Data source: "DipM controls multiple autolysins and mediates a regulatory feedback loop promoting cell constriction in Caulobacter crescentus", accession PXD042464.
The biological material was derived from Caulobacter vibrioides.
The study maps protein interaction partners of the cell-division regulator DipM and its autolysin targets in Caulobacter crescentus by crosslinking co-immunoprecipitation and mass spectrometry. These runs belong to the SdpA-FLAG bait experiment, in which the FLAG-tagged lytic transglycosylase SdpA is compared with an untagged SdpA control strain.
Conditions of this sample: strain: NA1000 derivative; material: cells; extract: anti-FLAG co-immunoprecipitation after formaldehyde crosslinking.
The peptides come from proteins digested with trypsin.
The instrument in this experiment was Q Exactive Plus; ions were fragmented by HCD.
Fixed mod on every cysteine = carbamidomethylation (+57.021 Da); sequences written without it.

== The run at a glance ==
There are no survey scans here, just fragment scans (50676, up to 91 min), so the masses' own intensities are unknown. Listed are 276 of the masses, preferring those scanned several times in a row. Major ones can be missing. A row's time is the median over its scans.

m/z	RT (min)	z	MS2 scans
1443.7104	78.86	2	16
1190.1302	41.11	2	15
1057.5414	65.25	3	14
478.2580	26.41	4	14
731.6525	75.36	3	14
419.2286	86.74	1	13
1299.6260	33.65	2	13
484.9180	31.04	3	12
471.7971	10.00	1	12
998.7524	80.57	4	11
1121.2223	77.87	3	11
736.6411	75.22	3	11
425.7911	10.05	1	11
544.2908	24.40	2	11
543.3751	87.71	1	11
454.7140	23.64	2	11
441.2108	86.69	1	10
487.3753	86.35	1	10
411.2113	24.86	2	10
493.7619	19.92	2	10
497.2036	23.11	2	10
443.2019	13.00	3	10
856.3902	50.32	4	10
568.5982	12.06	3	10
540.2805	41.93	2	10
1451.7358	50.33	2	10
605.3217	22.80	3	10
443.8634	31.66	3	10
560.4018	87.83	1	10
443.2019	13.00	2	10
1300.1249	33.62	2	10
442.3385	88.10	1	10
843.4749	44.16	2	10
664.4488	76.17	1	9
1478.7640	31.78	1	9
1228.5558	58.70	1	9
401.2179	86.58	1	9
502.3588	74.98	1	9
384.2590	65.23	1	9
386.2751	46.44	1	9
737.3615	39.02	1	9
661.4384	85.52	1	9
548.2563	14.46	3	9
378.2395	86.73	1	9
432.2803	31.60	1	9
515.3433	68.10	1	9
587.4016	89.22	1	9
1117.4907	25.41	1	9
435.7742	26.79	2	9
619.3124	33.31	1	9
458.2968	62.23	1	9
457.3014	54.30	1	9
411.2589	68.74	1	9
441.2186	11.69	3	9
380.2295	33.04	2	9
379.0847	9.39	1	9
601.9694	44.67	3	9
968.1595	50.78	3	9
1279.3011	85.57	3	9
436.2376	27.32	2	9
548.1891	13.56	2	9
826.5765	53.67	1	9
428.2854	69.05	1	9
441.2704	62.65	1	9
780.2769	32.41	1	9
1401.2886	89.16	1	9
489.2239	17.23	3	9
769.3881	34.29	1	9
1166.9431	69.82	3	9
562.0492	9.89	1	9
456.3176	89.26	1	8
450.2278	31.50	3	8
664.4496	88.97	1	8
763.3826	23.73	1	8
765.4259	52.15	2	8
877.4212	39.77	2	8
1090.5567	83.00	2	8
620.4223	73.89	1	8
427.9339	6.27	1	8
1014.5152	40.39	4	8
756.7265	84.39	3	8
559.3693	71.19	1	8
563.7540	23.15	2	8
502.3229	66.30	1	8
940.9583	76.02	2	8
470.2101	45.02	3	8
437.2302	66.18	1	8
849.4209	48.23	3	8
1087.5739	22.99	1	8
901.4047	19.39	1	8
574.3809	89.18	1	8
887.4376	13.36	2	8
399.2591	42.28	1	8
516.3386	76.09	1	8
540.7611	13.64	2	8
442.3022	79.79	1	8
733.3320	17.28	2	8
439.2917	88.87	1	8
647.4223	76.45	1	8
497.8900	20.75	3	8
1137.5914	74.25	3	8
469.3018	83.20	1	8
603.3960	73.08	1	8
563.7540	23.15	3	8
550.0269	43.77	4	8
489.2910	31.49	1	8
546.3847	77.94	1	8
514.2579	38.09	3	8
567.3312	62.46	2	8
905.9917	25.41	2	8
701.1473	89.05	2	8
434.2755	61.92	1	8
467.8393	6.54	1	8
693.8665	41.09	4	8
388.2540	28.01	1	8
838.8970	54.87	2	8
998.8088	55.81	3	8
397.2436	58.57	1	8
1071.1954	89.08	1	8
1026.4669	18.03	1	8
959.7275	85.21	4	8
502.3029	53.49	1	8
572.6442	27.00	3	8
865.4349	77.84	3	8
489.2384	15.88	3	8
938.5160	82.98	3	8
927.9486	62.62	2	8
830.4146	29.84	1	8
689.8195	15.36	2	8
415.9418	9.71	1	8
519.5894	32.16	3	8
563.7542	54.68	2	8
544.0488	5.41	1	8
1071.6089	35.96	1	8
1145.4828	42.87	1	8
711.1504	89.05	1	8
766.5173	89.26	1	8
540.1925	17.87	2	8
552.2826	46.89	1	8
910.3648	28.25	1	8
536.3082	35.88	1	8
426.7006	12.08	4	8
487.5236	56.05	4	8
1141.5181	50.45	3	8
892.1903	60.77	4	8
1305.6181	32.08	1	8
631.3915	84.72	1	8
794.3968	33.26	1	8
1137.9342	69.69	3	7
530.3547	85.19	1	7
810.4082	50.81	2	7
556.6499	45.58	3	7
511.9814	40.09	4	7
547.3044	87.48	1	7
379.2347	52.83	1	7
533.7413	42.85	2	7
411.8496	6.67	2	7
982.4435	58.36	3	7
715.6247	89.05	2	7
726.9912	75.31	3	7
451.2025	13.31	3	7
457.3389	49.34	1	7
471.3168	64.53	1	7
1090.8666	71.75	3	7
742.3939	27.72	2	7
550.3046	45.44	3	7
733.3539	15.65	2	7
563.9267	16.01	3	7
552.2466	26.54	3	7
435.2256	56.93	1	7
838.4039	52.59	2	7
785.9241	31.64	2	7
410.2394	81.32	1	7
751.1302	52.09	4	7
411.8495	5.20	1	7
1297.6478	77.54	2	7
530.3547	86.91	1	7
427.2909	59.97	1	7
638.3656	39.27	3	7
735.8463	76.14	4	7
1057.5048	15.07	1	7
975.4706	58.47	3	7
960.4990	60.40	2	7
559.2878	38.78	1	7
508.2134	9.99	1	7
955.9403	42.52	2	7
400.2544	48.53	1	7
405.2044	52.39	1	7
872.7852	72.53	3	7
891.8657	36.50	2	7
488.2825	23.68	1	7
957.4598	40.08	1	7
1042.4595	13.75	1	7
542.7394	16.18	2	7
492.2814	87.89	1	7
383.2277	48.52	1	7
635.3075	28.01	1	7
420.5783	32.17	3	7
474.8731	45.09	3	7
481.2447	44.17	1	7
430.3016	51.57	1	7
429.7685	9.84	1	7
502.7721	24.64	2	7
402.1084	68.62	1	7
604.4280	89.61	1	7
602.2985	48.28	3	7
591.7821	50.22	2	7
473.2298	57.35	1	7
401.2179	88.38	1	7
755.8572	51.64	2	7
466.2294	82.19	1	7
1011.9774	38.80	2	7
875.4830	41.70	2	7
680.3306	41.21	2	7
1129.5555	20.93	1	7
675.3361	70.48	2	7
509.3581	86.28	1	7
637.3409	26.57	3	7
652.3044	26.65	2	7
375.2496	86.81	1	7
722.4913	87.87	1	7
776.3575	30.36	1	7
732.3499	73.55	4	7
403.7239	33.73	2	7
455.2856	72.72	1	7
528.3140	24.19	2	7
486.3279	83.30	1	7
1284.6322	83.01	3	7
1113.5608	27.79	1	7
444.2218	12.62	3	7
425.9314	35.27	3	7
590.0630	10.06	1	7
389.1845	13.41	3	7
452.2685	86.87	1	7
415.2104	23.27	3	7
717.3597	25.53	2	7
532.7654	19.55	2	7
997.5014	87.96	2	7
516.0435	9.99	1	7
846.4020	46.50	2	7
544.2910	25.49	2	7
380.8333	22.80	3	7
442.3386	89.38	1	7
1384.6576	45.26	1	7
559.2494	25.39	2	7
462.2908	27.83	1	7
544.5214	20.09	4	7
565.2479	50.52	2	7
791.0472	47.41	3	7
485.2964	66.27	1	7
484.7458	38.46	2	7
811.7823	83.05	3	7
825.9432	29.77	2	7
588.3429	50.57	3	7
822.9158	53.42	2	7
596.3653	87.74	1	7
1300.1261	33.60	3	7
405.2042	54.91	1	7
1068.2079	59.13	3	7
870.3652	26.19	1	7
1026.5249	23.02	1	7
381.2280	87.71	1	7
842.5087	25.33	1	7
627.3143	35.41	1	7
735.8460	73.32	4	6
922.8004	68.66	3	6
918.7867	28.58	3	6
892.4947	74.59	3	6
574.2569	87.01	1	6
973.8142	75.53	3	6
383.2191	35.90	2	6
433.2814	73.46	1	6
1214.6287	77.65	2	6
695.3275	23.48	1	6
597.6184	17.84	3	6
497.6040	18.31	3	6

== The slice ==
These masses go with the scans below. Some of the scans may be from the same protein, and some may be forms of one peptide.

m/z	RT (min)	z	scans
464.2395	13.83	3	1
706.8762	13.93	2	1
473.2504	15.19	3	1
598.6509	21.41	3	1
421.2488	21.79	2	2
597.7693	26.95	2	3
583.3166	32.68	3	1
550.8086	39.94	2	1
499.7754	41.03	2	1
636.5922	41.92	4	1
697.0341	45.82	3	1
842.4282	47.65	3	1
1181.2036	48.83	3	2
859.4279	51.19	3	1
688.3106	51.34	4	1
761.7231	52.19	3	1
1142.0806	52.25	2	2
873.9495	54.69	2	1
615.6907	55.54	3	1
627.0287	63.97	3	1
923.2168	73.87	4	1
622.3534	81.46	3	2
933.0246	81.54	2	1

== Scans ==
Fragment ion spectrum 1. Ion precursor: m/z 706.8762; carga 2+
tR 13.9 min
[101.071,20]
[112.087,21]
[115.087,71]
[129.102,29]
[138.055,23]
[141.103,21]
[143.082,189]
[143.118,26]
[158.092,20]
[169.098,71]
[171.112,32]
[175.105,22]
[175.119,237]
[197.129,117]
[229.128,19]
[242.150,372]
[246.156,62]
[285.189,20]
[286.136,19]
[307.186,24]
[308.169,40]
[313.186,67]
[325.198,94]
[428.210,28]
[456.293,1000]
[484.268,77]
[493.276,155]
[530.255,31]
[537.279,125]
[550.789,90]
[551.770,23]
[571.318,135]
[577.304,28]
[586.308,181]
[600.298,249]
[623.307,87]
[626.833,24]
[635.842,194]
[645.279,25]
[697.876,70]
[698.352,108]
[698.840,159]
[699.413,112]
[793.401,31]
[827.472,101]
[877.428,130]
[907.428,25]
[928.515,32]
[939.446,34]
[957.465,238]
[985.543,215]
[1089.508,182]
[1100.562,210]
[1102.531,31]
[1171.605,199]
Shortlist:
#1 AAVADGTQKDPIAR - near certain
Matched peaks:
[101.071,20] <immonium Q>
[112.087,21] <immonium R-NH3>
[115.087,71] <a2>
[129.102,29] <unknown>
[138.055,23] <unknown>
[141.103,21] <unknown>
[143.082,189] <b2>
[143.118,26] <internal AV-CO>
[158.092,20] <y1-NH3>
[169.098,71] <unknown>
[171.112,32] <internal AV>
[175.105,22] <unknown>
[175.119,237] <y1>
[197.129,117] <unknown>
[229.128,19] <y2-NH3>
[242.150,372] <b3>
[246.156,62] <y2>
[285.189,20] <a4>
[286.136,19] <unknown>
[307.186,24] <unknown>
[308.169,40] <unknown>
[313.186,67] <b4>
[325.198,94] <unknown>
[428.210,28] <b5>
[456.293,1000] <y4>
[484.268,77] <y9-H2O 2+>
[493.276,155] <y9 2+>
[530.255,31] <unknown>
[537.279,125] <unknown>
[550.789,90] <y10 2+>
[551.770,23] <unknown>
[571.318,135] <y5>
[577.304,28] <y11-H2O 2+>
[586.308,181] <y11 2+>
[600.298,249] <unknown>
[623.307,87] <unknown>
[626.833,24] <y12-H2O 2+>
[635.842,194] <y12 2+>
[645.279,25] <unknown>
[697.876,70] <precursor-H2O 2+>
[698.352,108] <unknown>
[698.840,159] <unknown>
[699.413,112] <y6>
[793.401,31] <unknown>
[827.472,101] <y7>
[877.428,130] <unknown>
[907.428,25] <unknown>
[928.515,32] <y8>
[939.446,34] <b10-H2O>
[957.465,238] <b10>
[985.543,215] <y9>
[1089.508,182] <unknown>
[1100.562,210] <y10>
[1102.531,31] <unknown>
[1171.605,199] <y11>
Further peaks fit a co-eluting peptide: APRPDANANFGQR (2+), giving 169.098 (b2) | 325.198 (b3) | 537.279 (b5) | 877.428 (y8) | 1089.508 (y10)

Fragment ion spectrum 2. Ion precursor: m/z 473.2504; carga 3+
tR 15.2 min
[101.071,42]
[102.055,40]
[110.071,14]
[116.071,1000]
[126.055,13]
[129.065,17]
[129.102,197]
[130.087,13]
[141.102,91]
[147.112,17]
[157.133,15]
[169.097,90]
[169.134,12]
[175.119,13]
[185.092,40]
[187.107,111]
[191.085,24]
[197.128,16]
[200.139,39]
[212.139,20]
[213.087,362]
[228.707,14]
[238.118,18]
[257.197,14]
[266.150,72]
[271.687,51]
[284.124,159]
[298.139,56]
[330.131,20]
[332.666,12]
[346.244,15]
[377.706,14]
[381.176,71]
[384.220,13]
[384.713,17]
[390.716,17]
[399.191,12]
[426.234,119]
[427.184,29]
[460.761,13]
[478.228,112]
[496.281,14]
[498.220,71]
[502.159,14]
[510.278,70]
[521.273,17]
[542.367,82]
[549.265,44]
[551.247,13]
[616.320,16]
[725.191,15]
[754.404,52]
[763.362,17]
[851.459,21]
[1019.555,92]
Shortlist:
#1 KKPAEEAPPAPDAP - very likely
Matched peaks:
[101.071,42] <unknown>
[102.055,40] <immonium E>
[110.071,14] <unknown>
[116.071,1000] <y1>
[126.055,13] <unknown>
[129.065,17] <unknown>
[129.102,197] <b2 2+>
[130.087,13] <unknown>
[141.102,91] <unknown>
[147.112,17] <unknown>
[157.133,15] <unknown>
[169.097,90] <y2-H2O>
[169.134,12] <unknown>
[175.119,13] <unknown>
[185.092,40] <internal PD-CO>
[187.107,111] <y2>
[191.085,24] <unknown>
[197.128,16] <unknown>
[200.139,39] <unknown>
[212.139,20] <unknown>
[213.087,362] <internal PD>
[228.707,14] <unknown>
[238.118,18] <unknown>
[257.197,14] <b2>
[266.150,72] <internal APP>
[271.687,51] <unknown>
[284.124,159] <y3-H2O>
[298.139,56] <internal PAE>
[330.131,20] <internal AEE>
[332.666,12] <unknown>
[346.244,15] <unknown>
[377.706,14] <b7 2+>
[381.176,71] <y4-H2O>
[384.220,13] <unknown>
[384.713,17] <unknown>
[390.716,17] <unknown>
[399.191,12] <y4>
[426.234,119] <b8 2+>
[427.184,29] <internal PAEE>
[460.761,13] <unknown>
[478.228,112] <internal PPAPD>
[496.281,14] <unknown>
[498.220,71] <internal PAEEA>
[502.159,14] <unknown>
[510.278,70] <b10 2+>
[521.273,17] <unknown>
[542.367,82] <unknown>
[549.265,44] <y6-H2O>
[551.247,13] <unknown>
[616.320,16] <b12 2+>
[725.191,15] <unknown>
[754.404,52] <b7>
[763.362,17] <unknown>
[851.459,21] <b8>
[1019.555,92] <b10>

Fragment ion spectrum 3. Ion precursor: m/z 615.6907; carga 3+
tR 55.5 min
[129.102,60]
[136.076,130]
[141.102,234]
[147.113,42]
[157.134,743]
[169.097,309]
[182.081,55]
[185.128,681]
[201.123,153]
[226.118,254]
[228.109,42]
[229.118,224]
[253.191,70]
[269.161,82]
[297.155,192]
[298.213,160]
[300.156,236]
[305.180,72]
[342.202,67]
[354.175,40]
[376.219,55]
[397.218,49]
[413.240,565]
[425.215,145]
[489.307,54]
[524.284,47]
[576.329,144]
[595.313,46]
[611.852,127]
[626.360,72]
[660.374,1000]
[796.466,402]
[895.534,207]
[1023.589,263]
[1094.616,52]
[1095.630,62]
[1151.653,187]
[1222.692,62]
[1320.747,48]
Shortlist:
#1 ALIDIPAGAGAVGLHLASAK - near certain
Matched peaks:
[129.102,60] <y1-H2O>
[136.076,130] <unknown>
[141.102,234] <internal PA-CO>
[147.113,42] <y1>
[157.134,743] <a2>
[169.097,309] <internal PA>
[182.081,55] <unknown>
[185.128,681] <b2>
[201.123,153] <y2-NH3>
[226.118,254] <internal PAG>
[228.109,42] <unknown>
[229.118,224] <internal ID>
[253.191,70] <unknown>
[269.161,82] <unknown>
[297.155,192] <internal PAGA>
[298.213,160] <b3>
[300.156,236] <unknown>
[305.180,72] <y3>
[342.202,67] <internal LID>
[354.175,40] <internal PAGAG>
[376.219,55] <y4>
[397.218,49] <unknown>
[413.240,565] <b4>
[425.215,145] <internal PAGAGA>
[489.307,54] <y5>
[524.284,47] <unknown>
[576.329,144] <y13 2+>
[595.313,46] <unknown>
[611.852,127] <y14 2+>
[626.360,72] <y6>
[660.374,1000] <y15 2+>
[796.466,402] <y8>
[895.534,207] <y9>
[1023.589,263] <y11>
[1094.616,52] <unknown>
[1095.630,62] <unknown>
[1151.653,187] <y13>
[1222.692,62] <y14>
[1320.747,48] <unknown>

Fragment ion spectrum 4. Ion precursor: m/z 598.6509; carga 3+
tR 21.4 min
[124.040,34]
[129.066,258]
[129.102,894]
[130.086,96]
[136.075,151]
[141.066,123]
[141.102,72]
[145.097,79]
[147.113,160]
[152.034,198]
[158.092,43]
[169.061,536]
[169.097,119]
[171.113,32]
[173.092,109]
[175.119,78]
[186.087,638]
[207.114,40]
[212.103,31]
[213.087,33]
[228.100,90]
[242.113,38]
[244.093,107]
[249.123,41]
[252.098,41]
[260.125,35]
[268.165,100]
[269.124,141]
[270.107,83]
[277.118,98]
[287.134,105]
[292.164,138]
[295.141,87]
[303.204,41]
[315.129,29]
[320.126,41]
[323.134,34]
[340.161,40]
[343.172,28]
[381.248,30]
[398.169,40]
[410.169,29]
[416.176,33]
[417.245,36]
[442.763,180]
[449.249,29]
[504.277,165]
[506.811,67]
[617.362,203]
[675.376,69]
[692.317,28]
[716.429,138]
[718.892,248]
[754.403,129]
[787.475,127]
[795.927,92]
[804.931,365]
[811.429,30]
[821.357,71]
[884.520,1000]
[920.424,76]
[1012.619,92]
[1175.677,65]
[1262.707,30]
Shortlist:
#1 GQTASSSYKPAVLSNGVK - near certain
Matched peaks:
[124.040,34] <unknown>
[129.066,258] <unknown>
[129.102,894] <y1-H2O>
[130.086,96] <y1-NH3>
[136.075,151] <immonium Y>
[141.066,123] <unknown>
[141.102,72] <internal PA-CO>
[145.097,79] <internal TA-CO>
[147.113,160] <y1>
[152.034,198] <unknown>
[158.092,43] <a2>
[169.061,536] <b2-NH3>
[169.097,119] <internal PA>
[171.113,32] <internal AV>
[173.092,109] <internal TA>
[175.119,78] <unknown>
[186.087,638] <b2>
[207.114,40] <unknown>
[212.103,31] <unknown>
[213.087,33] <unknown>
[228.100,90] <unknown>
[242.113,38] <internal TAS-H2O>
[244.093,107] <unknown>
[249.123,41] <unknown>
[252.098,41] <unknown>
[260.125,35] <internal TAS>
[268.165,100] <internal PAV>
[269.124,141] <b3-H2O>
[270.107,83] <b3-NH3>
[277.118,98] <unknown>
[287.134,105] <b3>
[292.164,138] <internal YK>
[295.141,87] <unknown>
[303.204,41] <y3>
[315.129,29] <unknown>
[320.126,41] <unknown>
[323.134,34] <unknown>
[340.161,40] <b4-H2O>
[343.172,28] <unknown>
[381.248,30] <internal PAVL>
[398.169,40] <unknown>
[410.169,29] <unknown>
[416.176,33] <unknown>
[417.245,36] <y4>
[442.763,180] <y9 2+>
[449.249,29] <unknown>
[504.277,165] <y5>
[506.811,67] <y10 2+>
[617.362,203] <y6>
[675.376,69] <y13 2+>
[692.317,28] <unknown>
[716.429,138] <y7>
[718.892,248] <y14 2+>
[754.403,129] <y15 2+>
[787.475,127] <y8>
[795.927,92] <y16-H2O 2+>
[804.931,365] <y16 2+>
[811.429,30] <unknown>
[821.357,71] <unknown>
[884.520,1000] <y9>
[920.424,76] <unknown>
[1012.619,92] <y10>
[1175.677,65] <y11>
[1262.707,30] <y12>

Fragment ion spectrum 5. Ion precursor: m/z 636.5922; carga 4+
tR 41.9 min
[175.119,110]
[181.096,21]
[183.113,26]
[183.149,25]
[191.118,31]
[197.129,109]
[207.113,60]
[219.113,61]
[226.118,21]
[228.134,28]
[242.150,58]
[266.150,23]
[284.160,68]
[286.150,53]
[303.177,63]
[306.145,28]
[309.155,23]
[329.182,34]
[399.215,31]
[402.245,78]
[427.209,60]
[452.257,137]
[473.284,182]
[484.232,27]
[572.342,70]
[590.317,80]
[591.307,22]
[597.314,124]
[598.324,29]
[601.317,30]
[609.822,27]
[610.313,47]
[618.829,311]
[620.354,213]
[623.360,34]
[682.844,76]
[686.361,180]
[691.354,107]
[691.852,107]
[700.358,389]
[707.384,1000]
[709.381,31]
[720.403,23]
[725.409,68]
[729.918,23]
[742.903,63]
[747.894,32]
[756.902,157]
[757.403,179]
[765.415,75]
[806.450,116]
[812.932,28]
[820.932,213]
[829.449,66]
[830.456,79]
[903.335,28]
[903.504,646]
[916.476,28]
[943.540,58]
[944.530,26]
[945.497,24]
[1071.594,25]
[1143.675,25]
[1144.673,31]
Shortlist:
#1 FAAHGLKPAGTQGYLQPVSFAVQR - near certain
Matched peaks:
[175.119,110] <y1>
[181.096,21] <unknown>
[183.113,26] <unknown>
[183.149,25] <unknown>
[191.118,31] <a2>
[197.129,109] <internal PV>
[207.113,60] <unknown>
[219.113,61] <b2>
[226.118,21] <internal QP>
[228.134,28] <internal VQ>
[242.150,58] <internal LQ>
[266.150,23] <internal PVS-H2O>
[284.160,68] <internal PVS>
[286.150,53] <y2-NH3>
[303.177,63] <y2>
[306.145,28] <internal SFA>
[309.155,23] <unknown>
[329.182,34] <unknown>
[399.215,31] <a4>
[402.245,78] <y3>
[427.209,60] <b4>
[452.257,137] <y8 2+>
[473.284,182] <y4>
[484.232,27] <b5>
[572.342,70] <unknown>
[590.317,80] <b12 2+>
[591.307,22] <unknown>
[597.314,124] <b6>
[598.324,29] <unknown>
[601.317,30] <unknown>
[609.822,27] <b13-H2O 2+>
[610.313,47] <b13-NH3 2+>
[618.829,311] <b13 2+>
[620.354,213] <y5>
[623.360,34] <unknown>
[682.844,76] <unknown>
[686.361,180] <unknown>
[691.354,107] <b14-H2O 2+>
[691.852,107] <b14-NH3 2+>
[700.358,389] <b14 2+>
[707.384,1000] <y6>
[709.381,31] <unknown>
[720.403,23] <unknown>
[725.409,68] <b7>
[729.918,23] <unknown>
[742.903,63] <unknown>
[747.894,32] <b15-H2O 2+>
[756.902,157] <b15 2+>
[757.403,179] <b15 2+ M+1>
[765.415,75] <unknown>
[806.450,116] <y7>
[812.932,28] <unknown>
[820.932,213] <b16 2+>
[829.449,66] <unknown>
[830.456,79] <unknown>
[903.335,28] <unknown>
[903.504,646] <y8>
[916.476,28] <unknown>
[943.540,58] <unknown>
[944.530,26] <unknown>
[945.497,24] <unknown>
[1071.594,25] <unknown>
[1143.675,25] <unknown>
[1144.673,31] <unknown>

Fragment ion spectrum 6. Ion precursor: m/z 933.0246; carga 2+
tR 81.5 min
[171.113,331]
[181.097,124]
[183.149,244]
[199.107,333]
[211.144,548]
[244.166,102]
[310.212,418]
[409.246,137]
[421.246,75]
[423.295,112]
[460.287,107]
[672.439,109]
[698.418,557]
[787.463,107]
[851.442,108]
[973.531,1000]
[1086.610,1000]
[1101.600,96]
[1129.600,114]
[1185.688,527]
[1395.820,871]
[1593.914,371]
Shortlist:
#1 DGVPTPLVLGEDLVLTAR - very likely
Matched peaks:
[171.113,331] <internal LG>
[181.097,124] <internal PT-H2O>
[183.149,244] <internal PL-CO>
[199.107,333] <internal PT>
[211.144,548] <internal PL>
[244.166,102] <unknown>
[310.212,418] <internal PLV>
[409.246,137] <internal PTPL>
[421.246,75] <unknown>
[423.295,112] <internal PLVL>
[460.287,107] <y4>
[672.439,109] <y6>
[698.418,557] <y13 2+>
[787.463,107] <y7>
[851.442,108] <unknown>
[973.531,1000] <y9>
[1086.610,1000] <y10>
[1101.600,96] <unknown>
[1129.600,114] <unknown>
[1185.688,527] <y11>
[1395.820,871] <y13>
[1593.914,371] <y15>

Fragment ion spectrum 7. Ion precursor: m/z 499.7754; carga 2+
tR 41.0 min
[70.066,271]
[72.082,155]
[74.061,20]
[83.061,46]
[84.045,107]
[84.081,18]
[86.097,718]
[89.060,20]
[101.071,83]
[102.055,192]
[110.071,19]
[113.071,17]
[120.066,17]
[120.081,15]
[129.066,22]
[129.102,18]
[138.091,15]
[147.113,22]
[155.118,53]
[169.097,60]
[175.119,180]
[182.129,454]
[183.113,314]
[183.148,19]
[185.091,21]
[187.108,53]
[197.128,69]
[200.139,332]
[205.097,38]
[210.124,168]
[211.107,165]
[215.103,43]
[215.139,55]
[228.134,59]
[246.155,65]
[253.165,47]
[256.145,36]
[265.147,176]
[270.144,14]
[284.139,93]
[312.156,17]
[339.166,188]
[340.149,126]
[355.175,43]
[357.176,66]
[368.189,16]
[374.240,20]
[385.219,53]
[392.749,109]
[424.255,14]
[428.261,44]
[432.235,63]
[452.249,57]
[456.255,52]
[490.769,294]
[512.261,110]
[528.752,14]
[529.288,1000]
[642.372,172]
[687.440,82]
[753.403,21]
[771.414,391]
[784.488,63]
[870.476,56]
Shortlist:
#1 QVEIPWAR - near certain
Matched peaks:
[70.066,271] <immonium P>
[72.082,155] <immonium V>
[74.061,20] <unknown>
[83.061,46] <unknown>
[84.045,107] <immonium E-H2O>
[84.081,18] <unknown>
[86.097,718] <immonium L/I>
[89.060,20] <unknown>
[101.071,83] <a1>
[102.055,192] <immonium E>
[110.071,19] <unknown>
[113.071,17] <unknown>
[120.066,17] <unknown>
[120.081,15] <unknown>
[129.066,22] <unknown>
[129.102,18] <unknown>
[138.091,15] <unknown>
[147.113,22] <unknown>
[155.118,53] <unknown>
[169.097,60] <unknown>
[175.119,180] <y1>
[182.129,454] <unknown>
[183.113,314] <unknown>
[183.148,19] <unknown>
[185.091,21] <unknown>
[187.108,53] <unknown>
[197.128,69] <unknown>
[200.139,332] <a2>
[205.097,38] <unknown>
[210.124,168] <b2-H2O>
[211.107,165] <b2-NH3>
[215.103,43] <unknown>
[215.139,55] <unknown>
[228.134,59] <b2>
[246.155,65] <y2>
[253.165,47] <unknown>
[256.145,36] <internal PW-CO>
[265.147,176] <y4 2+>
[270.144,14] <unknown>
[284.139,93] <internal PW>
[312.156,17] <unknown>
[339.166,188] <b3-H2O>
[340.149,126] <b3-NH3>
[355.175,43] <internal PWA>
[357.176,66] <b3>
[368.189,16] <unknown>
[374.240,20] <unknown>
[385.219,53] <unknown>
[392.749,109] <unknown>
[424.255,14] <unknown>
[428.261,44] <unknown>
[432.235,63] <y3>
[452.249,57] <b4-H2O>
[456.255,52] <unknown>
[490.769,294] <precursor-H2O 2+>
[512.261,110] <y4-NH3>
[528.752,14] <unknown>
[529.288,1000] <y4>
[642.372,172] <y5>
[687.440,82] <unknown>
[753.403,21] <unknown>
[771.414,391] <y6>
[784.488,63] <unknown>
[870.476,56] <y7>
Further peaks fit a co-eluting peptide: VDPSLLGGLK (2+), giving 147.113 (y1) | 215.103 (b2) | 312.156 (b3) | 374.240 (y4) | 687.440 (y7) | 784.488 (y8)

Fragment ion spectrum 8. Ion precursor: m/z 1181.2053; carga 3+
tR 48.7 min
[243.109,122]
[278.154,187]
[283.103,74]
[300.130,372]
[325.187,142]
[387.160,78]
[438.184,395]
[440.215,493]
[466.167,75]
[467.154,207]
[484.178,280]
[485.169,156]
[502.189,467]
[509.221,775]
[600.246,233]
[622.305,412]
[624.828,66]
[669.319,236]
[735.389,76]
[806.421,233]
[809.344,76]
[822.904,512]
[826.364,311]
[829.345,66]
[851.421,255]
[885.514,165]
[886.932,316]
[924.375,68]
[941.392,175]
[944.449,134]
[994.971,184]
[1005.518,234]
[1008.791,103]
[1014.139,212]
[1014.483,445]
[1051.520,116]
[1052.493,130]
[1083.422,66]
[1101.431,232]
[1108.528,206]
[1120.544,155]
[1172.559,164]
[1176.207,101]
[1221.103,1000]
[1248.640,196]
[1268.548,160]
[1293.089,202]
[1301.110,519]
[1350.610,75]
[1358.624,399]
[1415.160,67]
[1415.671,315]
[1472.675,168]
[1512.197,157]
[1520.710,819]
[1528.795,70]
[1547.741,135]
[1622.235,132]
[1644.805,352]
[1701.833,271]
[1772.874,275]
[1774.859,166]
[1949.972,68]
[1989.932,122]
Shortlist:
#1 GGGQSDPNLDCPGANLTDAGPPSDKDAQAIIACMK - near certain
Matched peaks:
[243.109,122] <internal GGQ>
[278.154,187] <y2>
[283.103,74] <b4-NH3>
[300.130,372] <b4>
[325.187,142] <internal PNL>
[387.160,78] <b5>
[438.184,395] <y3>
[440.215,493] <internal DPNL>
[466.167,75] <unknown>
[467.154,207] <unknown>
[484.178,280] <b6-H2O>
[485.169,156] <b6-NH3>
[502.189,467] <b6>
[509.221,775] <y4>
[600.246,233] <internal PNLDC>
[622.305,412] <y5>
[624.828,66] <y11 2+>
[669.319,236] <unknown>
[735.389,76] <y6>
[806.421,233] <y7>
[809.344,76] <b9-NH3>
[822.904,512] <y15 2+>
[826.364,311] <b9>
[829.345,66] <unknown>
[851.421,255] <y16 2+>
[885.514,165] <unknown>
[886.932,316] <y17 2+>
[924.375,68] <b10-NH3>
[941.392,175] <b10>
[944.449,134] <y18 2+>
[994.971,184] <y19 2+>
[1005.518,234] <y9>
[1008.791,103] <unknown>
[1014.139,212] <unknown>
[1014.483,445] <unknown>
[1051.520,116] <y20 2+>
[1052.493,130] <unknown>
[1083.422,66] <b11-H2O>
[1101.431,232] <b11>
[1108.528,206] <y21 2+>
[1120.544,155] <y10>
[1172.559,164] <y23 2+>
[1176.207,101] <unknown>
[1221.103,1000] <y24 2+>
[1248.640,196] <y11>
[1268.548,160] <unknown>
[1293.089,202] <unknown>
[1301.110,519] <y25 2+>
[1350.610,75] <unknown>
[1358.624,399] <y26 2+>
[1415.160,67] <y27 2+>
[1415.671,315] <unknown>
[1472.675,168] <unknown>
[1512.197,157] <y29-NH3 2+>
[1520.710,819] <y29 2+>
[1528.795,70] <unknown>
[1547.741,135] <y14>
[1622.235,132] <unknown>
[1644.805,352] <y15>
[1701.833,271] <y16>
[1772.874,275] <y17>
[1774.859,166] <unknown>
[1949.972,68] <unknown>
[1989.932,122] <unknown>

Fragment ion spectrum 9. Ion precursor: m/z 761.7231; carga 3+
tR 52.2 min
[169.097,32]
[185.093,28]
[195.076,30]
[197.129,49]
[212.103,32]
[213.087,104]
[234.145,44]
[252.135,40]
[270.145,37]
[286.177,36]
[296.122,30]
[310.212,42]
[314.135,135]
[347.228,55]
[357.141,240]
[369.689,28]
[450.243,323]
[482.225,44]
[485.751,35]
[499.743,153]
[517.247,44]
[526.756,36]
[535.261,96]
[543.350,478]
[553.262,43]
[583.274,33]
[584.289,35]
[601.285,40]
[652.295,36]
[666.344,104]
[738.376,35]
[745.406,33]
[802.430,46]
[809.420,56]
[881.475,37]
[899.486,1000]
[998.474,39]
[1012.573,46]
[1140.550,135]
Shortlist:
#1 ETTPATSPNVAAMLPGSDPVLSK - very likely
Matched peaks:
[169.097,32] <internal PA>
[185.093,28] <internal SP>
[195.076,30] <unknown>
[197.129,49] <internal PV>
[212.103,32] <internal PN>
[213.087,104] <b2-H2O>
[234.145,44] <y2>
[252.135,40] <internal TPA-H2O>
[270.145,37] <internal TPA>
[286.177,36] <unknown>
[296.122,30] <unknown>
[310.212,42] <internal PVL>
[314.135,135] <b3-H2O>
[347.228,55] <y3>
[357.141,240] <internal PGSD>
[369.689,28] <unknown>
[450.243,323] <y9 2+>
[482.225,44] <b5-H2O>
[485.751,35] <unknown>
[499.743,153] <unknown>
[517.247,44] <unknown>
[526.756,36] <unknown>
[535.261,96] <unknown>
[543.350,478] <y5>
[553.262,43] <internal PGSDPV>
[583.274,33] <b6-H2O>
[584.289,35] <internal PNVAAM>
[601.285,40] <b6>
[652.295,36] <unknown>
[666.344,104] <unknown>
[738.376,35] <unknown>
[745.406,33] <y7>
[802.430,46] <y8>
[809.420,56] <unknown>
[881.475,37] <y9-H2O>
[899.486,1000] <y9>
[998.474,39] <b10>
[1012.573,46] <y10>
[1140.550,135] <b12>

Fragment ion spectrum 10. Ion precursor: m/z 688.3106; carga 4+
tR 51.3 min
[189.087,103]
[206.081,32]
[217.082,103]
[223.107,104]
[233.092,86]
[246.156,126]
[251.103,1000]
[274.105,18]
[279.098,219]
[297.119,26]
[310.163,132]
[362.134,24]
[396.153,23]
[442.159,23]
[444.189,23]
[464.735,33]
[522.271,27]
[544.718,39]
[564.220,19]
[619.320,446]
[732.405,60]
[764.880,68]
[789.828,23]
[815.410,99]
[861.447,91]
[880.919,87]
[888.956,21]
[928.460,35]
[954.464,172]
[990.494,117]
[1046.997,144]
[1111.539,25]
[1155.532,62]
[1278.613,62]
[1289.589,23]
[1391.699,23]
Shortlist:
#1 DYYSEGQFMTHLCKEEIPFEAR - near certain
Matched peaks:
[189.087,103] <internal SE-CO>
[206.081,32] <unknown>
[217.082,103] <internal SE>
[223.107,104] <unknown>
[233.092,86] <unknown>
[246.156,126] <y2>
[251.103,1000] <a2>
[274.105,18] <internal SEG>
[279.098,219] <b2>
[297.119,26] <unknown>
[310.163,132] <y5 2+>
[362.134,24] <unknown>
[396.153,23] <unknown>
[442.159,23] <b3>
[444.189,23] <unknown>
[464.735,33] <unknown>
[522.271,27] <y4>
[544.718,39] <unknown>
[564.220,19] <unknown>
[619.320,446] <y5>
[732.405,60] <y6>
[764.880,68] <y12 2+>
[789.828,23] <unknown>
[815.410,99] <y13 2+>
[861.447,91] <y7>
[880.919,87] <y14 2+>
[888.956,21] <unknown>
[928.460,35] <unknown>
[954.464,172] <y15 2+>
[990.494,117] <y8>
[1046.997,144] <y17 2+>
[1111.539,25] <y18 2+>
[1155.532,62] <unknown>
[1278.613,62] <y10>
[1289.589,23] <unknown>
[1391.699,23] <y11>

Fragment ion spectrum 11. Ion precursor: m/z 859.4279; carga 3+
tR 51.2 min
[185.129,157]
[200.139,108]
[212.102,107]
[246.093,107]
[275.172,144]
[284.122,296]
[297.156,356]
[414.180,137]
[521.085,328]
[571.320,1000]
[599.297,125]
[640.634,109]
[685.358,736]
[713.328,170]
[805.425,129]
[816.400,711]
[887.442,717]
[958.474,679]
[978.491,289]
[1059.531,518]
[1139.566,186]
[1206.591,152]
Shortlist:
#1 LADPAMNPVKGEFFTAAMNPAQAGK - very likely
Matched peaks:
[185.129,157] <b2>
[200.139,108] <unknown>
[212.102,107] <internal NP>
[246.093,107] <internal MN>
[275.172,144] <y3>
[284.122,296] <internal ADP>
[297.156,356] <internal PAQ>
[414.180,137] <internal PAMN>
[521.085,328] <unknown>
[571.320,1000] <y6>
[599.297,125] <b6>
[640.634,109] <unknown>
[685.358,736] <y7>
[713.328,170] <b7>
[805.425,129] <unknown>
[816.400,711] <y8>
[887.442,717] <y9>
[958.474,679] <y10>
[978.491,289] <unknown>
[1059.531,518] <y11>
[1139.566,186] <unknown>
[1206.591,152] <y12>

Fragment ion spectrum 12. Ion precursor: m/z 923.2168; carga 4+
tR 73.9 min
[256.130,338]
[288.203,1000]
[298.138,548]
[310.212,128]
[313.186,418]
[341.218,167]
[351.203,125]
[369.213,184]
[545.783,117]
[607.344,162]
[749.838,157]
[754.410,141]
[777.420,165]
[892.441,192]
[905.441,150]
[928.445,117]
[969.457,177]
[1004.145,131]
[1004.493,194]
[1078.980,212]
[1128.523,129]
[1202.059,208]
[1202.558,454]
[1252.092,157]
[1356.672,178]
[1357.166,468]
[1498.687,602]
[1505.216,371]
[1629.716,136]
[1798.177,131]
Shortlist:
#1 IAQPASLPEAPLVFVGYGLHMPEAGHDDFAGVDLR - very likely
Matched peaks:
[256.130,338] <internal PAS>
[288.203,1000] <y2>
[298.138,548] <internal PEA>
[310.212,128] <internal PLV>
[313.186,418] <b3>
[341.218,167] <unknown>
[351.203,125] <unknown>
[369.213,184] <internal PASL>
[545.783,117] <unknown>
[607.344,162] <internal PEAPLV>
[749.838,157] <y14 2+>
[754.410,141] <unknown>
[777.420,165] <y7>
[892.441,192] <y8>
[905.441,150] <unknown>
[928.445,117] <y26 3+>
[969.457,177] <unknown>
[1004.145,131] <unknown>
[1004.493,194] <unknown>
[1078.980,212] <y20 2+>
[1128.523,129] <y21 2+>
[1202.059,208] <y22 2+>
[1202.558,454] <y22 2+ M+1>
[1252.092,157] <unknown>
[1356.672,178] <y25 2+>
[1357.166,468] <y25 2+ M+1>
[1498.687,602] <y14>
[1505.216,371] <y28 2+>
[1629.716,136] <y15>
[1798.177,131] <unknown>

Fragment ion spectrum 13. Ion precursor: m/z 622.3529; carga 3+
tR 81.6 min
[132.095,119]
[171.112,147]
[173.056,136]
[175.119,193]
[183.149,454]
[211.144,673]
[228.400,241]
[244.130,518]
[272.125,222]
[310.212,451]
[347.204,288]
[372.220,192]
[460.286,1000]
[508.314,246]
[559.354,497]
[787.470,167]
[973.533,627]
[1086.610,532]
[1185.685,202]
The same neutral mass as scan 6, at another charge and at about the same time. Shared peaks include scan 6's y4, y7, y9, y10 and y11.
Shortlist:
#1 DGVPTPLVLGEDLVLTAR - near certain
Matched peaks:
[132.095,119] <unknown>
[171.112,147] <internal LG>
[173.056,136] <b2>
[175.119,193] <y1>
[183.149,454] <internal PL-CO>
[211.144,673] <internal PL>
[228.400,241] <unknown>
[244.130,518] <a3>
[272.125,222] <b3>
[310.212,451] <internal PLV>
[347.204,288] <y3>
[372.220,192] <unknown>
[460.286,1000] <y4>
[508.314,246] <internal PTPLV>
[559.354,497] <y5>
[787.470,167] <y7>
[973.533,627] <y9>
[1086.610,532] <y10>
[1185.685,202] <y11>

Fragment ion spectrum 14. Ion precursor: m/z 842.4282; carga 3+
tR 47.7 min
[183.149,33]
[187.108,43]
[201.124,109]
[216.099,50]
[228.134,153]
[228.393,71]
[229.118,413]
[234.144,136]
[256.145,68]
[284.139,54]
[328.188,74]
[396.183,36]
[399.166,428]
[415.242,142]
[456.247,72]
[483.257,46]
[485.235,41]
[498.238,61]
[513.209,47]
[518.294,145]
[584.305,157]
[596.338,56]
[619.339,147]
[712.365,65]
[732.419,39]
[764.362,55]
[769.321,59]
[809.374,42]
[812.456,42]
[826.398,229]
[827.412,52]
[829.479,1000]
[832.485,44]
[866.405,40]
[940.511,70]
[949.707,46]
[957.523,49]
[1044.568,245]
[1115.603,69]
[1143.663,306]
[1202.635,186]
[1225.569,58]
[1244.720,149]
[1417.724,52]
Shortlist:
#1 VEVQGAGANPWDVSASQPLTGNISK - near certain
Matched peaks:
[183.149,33] <unknown>
[187.108,43] <internal VS>
[201.124,109] <a2>
[216.099,50] <internal SQ>
[228.134,153] <internal VQ>
[228.393,71] <unknown>
[229.118,413] <b2>
[234.144,136] <y2>
[256.145,68] <internal PW-CO>
[284.139,54] <internal PW>
[328.188,74] <b3>
[396.183,36] <unknown>
[399.166,428] <internal PWD>
[415.242,142] <y8 2+>
[456.247,72] <b4>
[483.257,46] <internal PLTGN>
[485.235,41] <unknown>
[498.238,61] <internal PWDV>
[513.209,47] <internal NPWD>
[518.294,145] <y5>
[584.305,157] <b6>
[596.338,56] <internal PLTGNI>
[619.339,147] <y6>
[712.365,65] <b8>
[732.419,39] <y7>
[764.362,55] <unknown>
[769.321,59] <unknown>
[809.374,42] <b9-NH3>
[812.456,42] <y8-NH3>
[826.398,229] <b9>
[827.412,52] <unknown>
[829.479,1000] <y8>
[832.485,44] <unknown>
[866.405,40] <unknown>
[940.511,70] <y9-NH3>
[949.707,46] <unknown>
[957.523,49] <y9>
[1044.568,245] <y10>
[1115.603,69] <y11>
[1143.663,306] <unknown>
[1202.635,186] <y12>
[1225.569,58] <unknown>
[1244.720,149] <unknown>
[1417.724,52] <unknown>

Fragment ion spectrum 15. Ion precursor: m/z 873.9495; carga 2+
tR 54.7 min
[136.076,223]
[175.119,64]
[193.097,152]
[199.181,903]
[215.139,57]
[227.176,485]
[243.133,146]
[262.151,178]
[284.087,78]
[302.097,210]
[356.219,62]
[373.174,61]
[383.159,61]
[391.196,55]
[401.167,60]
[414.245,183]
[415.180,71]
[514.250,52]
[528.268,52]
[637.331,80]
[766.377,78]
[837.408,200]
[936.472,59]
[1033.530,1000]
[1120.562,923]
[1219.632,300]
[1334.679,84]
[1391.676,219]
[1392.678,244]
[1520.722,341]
Shortlist:
#1 IIEGDVSPVAEFVESR - near certain
Matched peaks:
[136.076,223] <unknown>
[175.119,64] <y1>
[193.097,152] <unknown>
[199.181,903] <a2>
[215.139,57] <internal IE-CO>
[227.176,485] <b2>
[243.133,146] <internal IE>
[262.151,178] <y2>
[284.087,78] <internal EGD-H2O>
[302.097,210] <internal EGD>
[356.219,62] <b3>
[373.174,61] <unknown>
[383.159,61] <unknown>
[391.196,55] <y3>
[401.167,60] <internal EGDV>
[414.245,183] <unknown>
[415.180,71] <internal IEGD>
[514.250,52] <unknown>
[528.268,52] <b5>
[637.331,80] <y5>
[766.377,78] <y6>
[837.408,200] <y7>
[936.472,59] <y8>
[1033.530,1000] <y9>
[1120.562,923] <y10>
[1219.632,300] <y11>
[1334.679,84] <unknown>
[1391.676,219] <y13>
[1392.678,244] <y13 M+1>
[1520.722,341] <y14>

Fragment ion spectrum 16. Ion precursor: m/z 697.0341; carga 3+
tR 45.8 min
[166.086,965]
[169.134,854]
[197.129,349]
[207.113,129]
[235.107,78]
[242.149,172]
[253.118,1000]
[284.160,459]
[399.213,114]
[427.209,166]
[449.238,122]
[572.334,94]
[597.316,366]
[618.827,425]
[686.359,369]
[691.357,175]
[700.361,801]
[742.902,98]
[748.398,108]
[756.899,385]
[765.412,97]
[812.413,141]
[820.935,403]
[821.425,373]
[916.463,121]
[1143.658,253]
Against scan 5, the neutral mass is about 454.26 Da lighter. The peaks in common include that scan's b4, b6, b13 2+, b14 2+, b15 2+ and b16 2+. Shifted by that mass: that scan's y6 to 253.118 (y2 here), y8 to 449.238 (y4 here).
Shortlist:
#1 FAAHGLKPAGTQGYLQPVSF - very likely
Matched peaks:
[166.086,965] <y1>
[169.134,854] <internal PV-CO>
[197.129,349] <internal PV>
[207.113,129] <unknown>
[235.107,78] <y2-H2O>
[242.149,172] <internal LQ>
[253.118,1000] <y2>
[284.160,459] <internal PVS>
[399.213,114] <a4>
[427.209,166] <b4>
[449.238,122] <y4>
[572.334,94] <unknown>
[597.316,366] <b6>
[618.827,425] <b13 2+>
[686.359,369] <unknown>
[691.357,175] <precursor-NH3 3+>
[700.361,801] <b14 2+>
[742.902,98] <unknown>
[748.398,108] <b15-NH3 2+>
[756.899,385] <b15 2+>
[765.412,97] <unknown>
[812.413,141] <b16-NH3 2+>
[820.935,403] <b16 2+>
[821.425,373] <unknown>
[916.463,121] <unknown>
[1143.658,253] <unknown>

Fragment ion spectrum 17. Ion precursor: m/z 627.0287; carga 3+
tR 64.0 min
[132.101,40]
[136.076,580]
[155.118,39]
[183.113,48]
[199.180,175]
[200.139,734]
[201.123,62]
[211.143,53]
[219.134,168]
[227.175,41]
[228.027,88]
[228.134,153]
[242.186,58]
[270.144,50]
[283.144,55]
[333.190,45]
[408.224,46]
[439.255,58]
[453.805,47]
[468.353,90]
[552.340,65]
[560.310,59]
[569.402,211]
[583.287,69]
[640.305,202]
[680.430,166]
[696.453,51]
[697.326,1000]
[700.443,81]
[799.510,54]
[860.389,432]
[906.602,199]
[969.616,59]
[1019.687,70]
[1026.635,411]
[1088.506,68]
Shortlist:
#1 LLKLPLIDLYGGSYGTR - near certain
Matched peaks:
[132.101,40] <unknown>
[136.076,580] <immonium Y>
[155.118,39] <unknown>
[183.113,48] <unknown>
[199.180,175] <a2>
[200.139,734] <unknown>
[201.123,62] <unknown>
[211.143,53] <internal LP>
[219.134,168] <unknown>
[227.175,41] <b2>
[228.027,88] <unknown>
[228.134,153] <unknown>
[242.186,58] <internal LK>
[270.144,50] <unknown>
[283.144,55] <unknown>
[333.190,45] <y3>
[408.224,46] <unknown>
[439.255,58] <internal PLID>
[453.805,47] <b8 2+>
[468.353,90] <b4>
[552.340,65] <internal PLIDL>
[560.310,59] <unknown>
[569.402,211] <unknown>
[583.287,69] <y5>
[640.305,202] <y6>
[680.430,166] <unknown>
[696.453,51] <unknown>
[697.326,1000] <y7>
[700.443,81] <unknown>
[799.510,54] <unknown>
[860.389,432] <y8>
[906.602,199] <b8>
[969.616,59] <unknown>
[1019.687,70] <b9>
[1026.635,411] <unknown>
[1088.506,68] <y10>
Further peaks fit a co-eluting peptide: NIGGLVMPVILK (2+), giving 228.134 (b2) | 569.402 (y5) | 700.443 (y6) | 799.510 (y7) | 969.616 (y9) | 1026.635 (y10)

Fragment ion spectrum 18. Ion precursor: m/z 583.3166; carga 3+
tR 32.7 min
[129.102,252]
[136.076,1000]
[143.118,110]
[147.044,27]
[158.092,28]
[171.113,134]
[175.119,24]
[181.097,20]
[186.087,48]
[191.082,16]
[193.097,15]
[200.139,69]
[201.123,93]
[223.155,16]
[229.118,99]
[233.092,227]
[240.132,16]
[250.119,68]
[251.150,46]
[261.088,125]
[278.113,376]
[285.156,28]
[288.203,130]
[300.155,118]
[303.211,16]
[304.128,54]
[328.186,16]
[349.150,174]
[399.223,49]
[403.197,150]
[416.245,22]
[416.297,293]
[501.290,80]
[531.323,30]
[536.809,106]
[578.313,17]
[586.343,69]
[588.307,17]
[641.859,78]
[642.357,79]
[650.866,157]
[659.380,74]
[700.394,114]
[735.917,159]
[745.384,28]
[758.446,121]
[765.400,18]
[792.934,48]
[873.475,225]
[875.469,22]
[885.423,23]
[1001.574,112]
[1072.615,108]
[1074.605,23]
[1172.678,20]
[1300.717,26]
Shortlist:
#1 YNAVEVAKDVQDLRK - near certain
Matched peaks:
[129.102,252] <y1-H2O>
[136.076,1000] <immonium Y>
[143.118,110] <internal AV-CO>
[147.044,27] <unknown>
[158.092,28] <internal NA-CO>
[171.113,134] <internal AV>
[175.119,24] <unknown>
[181.097,20] <unknown>
[186.087,48] <internal NA>
[191.082,16] <unknown>
[193.097,15] <unknown>
[200.139,69] <y3-NH3 2+>
[201.123,93] <internal VE-CO>
[223.155,16] <unknown>
[229.118,99] <internal VE>
[233.092,227] <unknown>
[240.132,16] <unknown>
[250.119,68] <a2>
[251.150,46] <unknown>
[261.088,125] <b2-NH3>
[278.113,376] <b2>
[285.156,28] <internal NAV>
[288.203,130] <unknown>
[300.155,118] <internal AVE>
[303.211,16] <y2>
[304.128,54] <unknown>
[328.186,16] <internal VEV>
[349.150,174] <b3>
[399.223,49] <internal AVEV>
[403.197,150] <unknown>
[416.245,22] <unknown>
[416.297,293] <y3>
[501.290,80] <y8 2+>
[531.323,30] <y4>
[536.809,106] <y9 2+>
[578.313,17] <unknown>
[586.343,69] <y10 2+>
[588.307,17] <unknown>
[641.859,78] <y11-H2O 2+>
[642.357,79] <y5-NH3>
[650.866,157] <y11 2+>
[659.380,74] <y5>
[700.394,114] <y12 2+>
[735.917,159] <y13 2+>
[745.384,28] <unknown>
[758.446,121] <y6>
[765.400,18] <unknown>
[792.934,48] <y14 2+>
[873.475,225] <y7>
[875.469,22] <b8>
[885.423,23] <unknown>
[1001.574,112] <y8>
[1072.615,108] <y9>
[1074.605,23] <unknown>
[1172.678,20] <unknown>
[1300.717,26] <y11>

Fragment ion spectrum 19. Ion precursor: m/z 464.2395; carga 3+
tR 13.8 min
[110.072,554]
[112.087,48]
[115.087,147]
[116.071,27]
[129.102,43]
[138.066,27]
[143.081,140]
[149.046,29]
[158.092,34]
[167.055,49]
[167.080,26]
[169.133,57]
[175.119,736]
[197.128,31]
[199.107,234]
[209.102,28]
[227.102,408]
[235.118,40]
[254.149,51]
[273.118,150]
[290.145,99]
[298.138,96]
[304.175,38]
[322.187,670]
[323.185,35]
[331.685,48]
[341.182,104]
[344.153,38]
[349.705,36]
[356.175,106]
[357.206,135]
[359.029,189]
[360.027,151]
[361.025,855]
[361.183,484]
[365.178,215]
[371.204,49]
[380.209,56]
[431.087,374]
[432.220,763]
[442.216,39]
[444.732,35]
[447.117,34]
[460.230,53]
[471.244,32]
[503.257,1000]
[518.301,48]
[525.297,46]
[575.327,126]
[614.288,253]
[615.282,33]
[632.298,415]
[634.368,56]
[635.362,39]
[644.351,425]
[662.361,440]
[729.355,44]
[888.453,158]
Shortlist:
#1 LAHPVGSPEAAADR - near certain
Matched peaks:
[110.072,554] <immonium H>
[112.087,48] <immonium R-NH3>
[115.087,147] <internal AA-CO>
[116.071,27] <unknown>
[129.102,43] <unknown>
[138.066,27] <unknown>
[143.081,140] <internal AA>
[149.046,29] <unknown>
[158.092,34] <y1-NH3>
[167.055,49] <unknown>
[167.080,26] <unknown>
[169.133,57] <internal PV-CO>
[175.119,736] <y1>
[197.128,31] <internal PV>
[199.107,234] <internal PE-CO>
[209.102,28] <internal AH>
[227.102,408] <internal PE>
[235.118,40] <internal HP>
[254.149,51] <internal PVG>
[273.118,150] <y2-NH3>
[290.145,99] <y2>
[298.138,96] <internal PEA>
[304.175,38] <b3-H2O>
[322.187,670] <b3>
[323.185,35] <unknown>
[331.685,48] <b7 2+>
[341.182,104] <internal PVGS>
[344.153,38] <y3-NH3>
[349.705,36] <unknown>
[356.175,106] <y7-H2O 2+>
[357.206,135] <unknown>
[359.029,189] <unknown>
[360.027,151] <unknown>
[361.025,855] <unknown>
[361.183,484] <y3>
[365.178,215] <y7 2+>
[371.204,49] <b8-H2O 2+>
[380.209,56] <b8 2+>
[431.087,374] <unknown>
[432.220,763] <y4>
[442.216,39] <unknown>
[444.732,35] <b9 2+>
[447.117,34] <unknown>
[460.230,53] <unknown>
[471.244,32] <b10-H2O 2+>
[503.257,1000] <y5>
[518.301,48] <b5>
[525.297,46] <unknown>
[575.327,126] <b6>
[614.288,253] <y6-H2O>
[615.282,33] <unknown>
[632.298,415] <y6>
[634.368,56] <a7>
[635.362,39] <unknown>
[644.351,425] <b7-H2O>
[662.361,440] <b7>
[729.355,44] <y7>
[888.453,158] <b9>

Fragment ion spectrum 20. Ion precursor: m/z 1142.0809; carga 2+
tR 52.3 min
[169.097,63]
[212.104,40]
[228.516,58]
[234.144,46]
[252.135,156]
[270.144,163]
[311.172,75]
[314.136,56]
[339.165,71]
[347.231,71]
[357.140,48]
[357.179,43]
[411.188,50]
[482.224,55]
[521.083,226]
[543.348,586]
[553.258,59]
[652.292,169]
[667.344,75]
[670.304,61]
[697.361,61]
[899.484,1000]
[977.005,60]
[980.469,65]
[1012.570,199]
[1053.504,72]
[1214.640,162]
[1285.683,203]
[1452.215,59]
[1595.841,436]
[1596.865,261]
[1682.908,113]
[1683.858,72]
Same neutral mass as scan 9, at another charge and at about the same time. Shared peaks include that scan's y2, y3, y5, y9 and y10.
Shortlist:
#1 ETTPATSPNVAAMLPGSDPVLSK - very likely
Matched peaks:
[169.097,63] <internal PA>
[212.104,40] <internal PN>
[228.516,58] <unknown>
[234.144,46] <y2>
[252.135,156] <internal TPA-H2O>
[270.144,163] <internal TPA>
[311.172,75] <internal PNV>
[314.136,56] <b3-H2O>
[339.165,71] <unknown>
[347.231,71] <y3>
[357.140,48] <internal PGSD>
[357.179,43] <internal PATS>
[411.188,50] <b4-H2O>
[482.224,55] <b5-H2O>
[521.083,226] <unknown>
[543.348,586] <y5>
[553.258,59] <unknown>
[652.292,169] <unknown>
[667.344,75] <unknown>
[670.304,61] <b7-H2O>
[697.361,61] <unknown>
[899.484,1000] <y9>
[977.005,60] <unknown>
[980.469,65] <b10-H2O>
[1012.570,199] <y10>
[1053.504,72] <unknown>
[1214.640,162] <y12>
[1285.683,203] <y13>
[1452.215,59] <unknown>
[1595.841,436] <y16>
[1596.865,261] <unknown>
[1682.908,113] <y17>
[1683.858,72] <unknown>

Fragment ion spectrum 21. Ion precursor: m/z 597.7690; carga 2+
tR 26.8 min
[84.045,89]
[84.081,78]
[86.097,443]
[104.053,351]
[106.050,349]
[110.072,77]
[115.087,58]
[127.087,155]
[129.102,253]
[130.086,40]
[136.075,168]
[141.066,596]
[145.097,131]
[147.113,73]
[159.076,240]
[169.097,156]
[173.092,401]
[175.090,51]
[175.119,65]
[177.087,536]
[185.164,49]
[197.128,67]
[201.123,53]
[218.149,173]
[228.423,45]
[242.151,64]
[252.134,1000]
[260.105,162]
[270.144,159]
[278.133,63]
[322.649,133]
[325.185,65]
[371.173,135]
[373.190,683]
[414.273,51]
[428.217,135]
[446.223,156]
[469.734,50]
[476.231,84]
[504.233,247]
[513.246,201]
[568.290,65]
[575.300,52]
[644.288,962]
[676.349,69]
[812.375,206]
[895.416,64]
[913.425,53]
Shortlist: not identified

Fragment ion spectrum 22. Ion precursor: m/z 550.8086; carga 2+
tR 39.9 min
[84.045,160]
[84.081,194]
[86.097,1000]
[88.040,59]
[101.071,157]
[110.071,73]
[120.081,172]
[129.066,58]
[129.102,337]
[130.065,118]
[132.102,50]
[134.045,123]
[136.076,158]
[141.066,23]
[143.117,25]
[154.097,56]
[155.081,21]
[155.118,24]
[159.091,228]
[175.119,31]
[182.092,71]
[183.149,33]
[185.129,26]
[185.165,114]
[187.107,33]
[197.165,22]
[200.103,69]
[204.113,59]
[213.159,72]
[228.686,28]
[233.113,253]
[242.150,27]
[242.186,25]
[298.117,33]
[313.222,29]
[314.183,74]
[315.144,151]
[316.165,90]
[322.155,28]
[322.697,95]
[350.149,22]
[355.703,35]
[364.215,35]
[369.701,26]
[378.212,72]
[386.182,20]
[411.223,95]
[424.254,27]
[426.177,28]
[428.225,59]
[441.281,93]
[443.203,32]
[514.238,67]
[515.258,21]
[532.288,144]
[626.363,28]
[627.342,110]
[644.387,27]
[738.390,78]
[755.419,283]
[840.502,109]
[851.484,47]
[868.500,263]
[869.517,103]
Shortlist: none found

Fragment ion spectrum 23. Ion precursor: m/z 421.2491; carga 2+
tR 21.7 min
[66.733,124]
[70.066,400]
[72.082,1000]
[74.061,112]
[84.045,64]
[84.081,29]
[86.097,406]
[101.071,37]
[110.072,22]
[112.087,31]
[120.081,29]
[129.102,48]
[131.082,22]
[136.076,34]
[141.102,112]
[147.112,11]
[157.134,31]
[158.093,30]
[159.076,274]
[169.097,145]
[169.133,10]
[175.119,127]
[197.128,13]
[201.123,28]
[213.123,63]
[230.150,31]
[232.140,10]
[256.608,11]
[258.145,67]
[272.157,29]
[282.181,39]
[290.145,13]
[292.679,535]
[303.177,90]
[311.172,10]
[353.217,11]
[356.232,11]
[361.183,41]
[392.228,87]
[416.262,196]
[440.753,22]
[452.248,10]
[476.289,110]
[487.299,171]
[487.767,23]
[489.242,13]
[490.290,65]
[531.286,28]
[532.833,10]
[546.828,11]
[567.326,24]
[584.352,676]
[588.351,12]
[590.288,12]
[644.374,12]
Shortlist:
#1 TGVPALAGR - near certain
Matched peaks:
[66.733,124] <unknown>
[70.066,400] <immonium P>
[72.082,1000] <immonium V>
[74.061,112] <a1>
[84.045,64] <unknown>
[84.081,29] <unknown>
[86.097,406] <immonium L/I>
[101.071,37] <unknown>
[110.072,22] <unknown>
[112.087,31] <immonium R-NH3>
[120.081,29] <unknown>
[129.102,48] <unknown>
[131.082,22] <a2>
[136.076,34] <unknown>
[141.102,112] <internal PA-CO>
[147.112,11] <unknown>
[157.134,31] <unknown>
[158.093,30] <y1-NH3>
[159.076,274] <b2>
[169.097,145] <internal PA>
[169.133,10] <internal VP-CO>
[175.119,127] <y1>
[197.128,13] <internal VP>
[201.123,28] <unknown>
[213.123,63] <unknown>
[230.150,31] <a3>
[232.140,10] <y2>
[256.608,11] <unknown>
[258.145,67] <b3>
[272.157,29] <unknown>
[282.181,39] <internal PAL>
[290.145,13] <unknown>
[292.679,535] <y6 2+>
[303.177,90] <y3>
[311.172,10] <unknown>
[353.217,11] <internal PALA>
[356.232,11] <unknown>
[361.183,41] <unknown>
[392.228,87] <unknown>
[416.262,196] <y4>
[440.753,22] <unknown>
[452.248,10] <unknown>
[476.289,110] <unknown>
[487.299,171] <y5>
[487.767,23] <unknown>
[489.242,13] <unknown>
[490.290,65] <unknown>
[531.286,28] <unknown>
[532.833,10] <unknown>
[546.828,11] <unknown>
[567.326,24] <y6-NH3>
[584.352,676] <y6>
[588.351,12] <unknown>
[590.288,12] <unknown>
[644.374,12] <unknown>

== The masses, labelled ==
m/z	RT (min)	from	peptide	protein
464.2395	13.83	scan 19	LAHPVGSPEAAADR	M28-family zinc peptidase (A0A0H3CB63)
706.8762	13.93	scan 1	AAVADGTQKDPIAR	Proline iminopeptidase (A0A0H3C4C7)
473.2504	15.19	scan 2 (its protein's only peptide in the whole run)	KKPAEEAPPAPDAP	plsY (rests on one peptide)
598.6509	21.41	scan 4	GQTASSSYKPAVLSNGVK	efp
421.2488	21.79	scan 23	TGVPALAGR	M28-family zinc peptidase (A0A0H3CB63)
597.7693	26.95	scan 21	unknown	-
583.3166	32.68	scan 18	YNAVEVAKDVQDLRK	Proline iminopeptidase (A0A0H3C4C7)
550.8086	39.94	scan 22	unknown	-
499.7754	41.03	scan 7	QVEIPWAR	M28-family zinc peptidase (A0A0H3CB63)
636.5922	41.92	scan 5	FAAHGLKPAGTQGYLQPVSFAVQR	M28-family zinc peptidase (A0A0H3CB63)
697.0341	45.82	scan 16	FAAHGLKPAGTQGYLQPVSF	M28-family zinc peptidase (A0A0H3CB63)
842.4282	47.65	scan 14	VEVQGAGANPWDVSASQPLTGNISK	CBM-cenC domain-containing protein (A0A0H3C9V4)
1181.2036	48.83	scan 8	GGGQSDPNLDCPGANLTDAGPPSDKDAQAIIACMK	Proline iminopeptidase (A0A0H3C4C7)
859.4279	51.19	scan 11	LADPAMNPVKGEFFTAAMNPAQAGK	M28-family zinc peptidase (A0A0H3CB63)
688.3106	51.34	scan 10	DYYSEGQFMTHLCKEEIPFEAR	Proline iminopeptidase (A0A0H3C4C7)
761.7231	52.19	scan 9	ETTPATSPNVAAMLPGSDPVLSK	M28-family zinc peptidase (A0A0H3CB63)
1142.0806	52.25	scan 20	ETTPATSPNVAAMLPGSDPVLSK	M28-family zinc peptidase (A0A0H3CB63)
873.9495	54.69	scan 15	IIEGDVSPVAEFVESR	Proline iminopeptidase (A0A0H3C4C7)
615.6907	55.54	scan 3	ALIDIPAGAGAVGLHLASAK	CBM-cenC domain-containing protein (A0A0H3C9V4)
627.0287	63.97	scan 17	LLKLPLIDLYGGSYGTR	Proline iminopeptidase (A0A0H3C4C7)
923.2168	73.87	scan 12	IAQPASLPEAPLVFVGYGLHMPEAGHDDFAGVDLR	M28-family zinc peptidase (A0A0H3CB63)
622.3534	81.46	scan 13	DGVPTPLVLGEDLVLTAR	M28-family zinc peptidase (A0A0H3CB63)
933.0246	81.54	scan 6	DGVPTPLVLGEDLVLTAR	M28-family zinc peptidase (A0A0H3CB63)

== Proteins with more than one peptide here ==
- Scans 1, 8, 10, 15, 17 and 18: 6 peptides of Proline iminopeptidase (CCNA_00357, A0A0H3C4C7). These scans cover residues 125-159, 171-202 and 312-363 of its 475 residues.
- Scans 3 and 14: 2 peptides of CBM-cenC domain-containing protein (CCNA_01604, A0A0H3C9V4). These scans cover residues 70-94 and 153-172 of its 197 residues.
- Scans 5, 6, 7, 9, 11, 12, 13, 16, 19, 20 and 23: 9 peptides of M28-family zinc peptidase (CCNA_02662, A0A0H3CB63). These scans cover residues 68-91, 104-156, 202-209, 221-245, 283-305 and 453-475 of its 534 residues.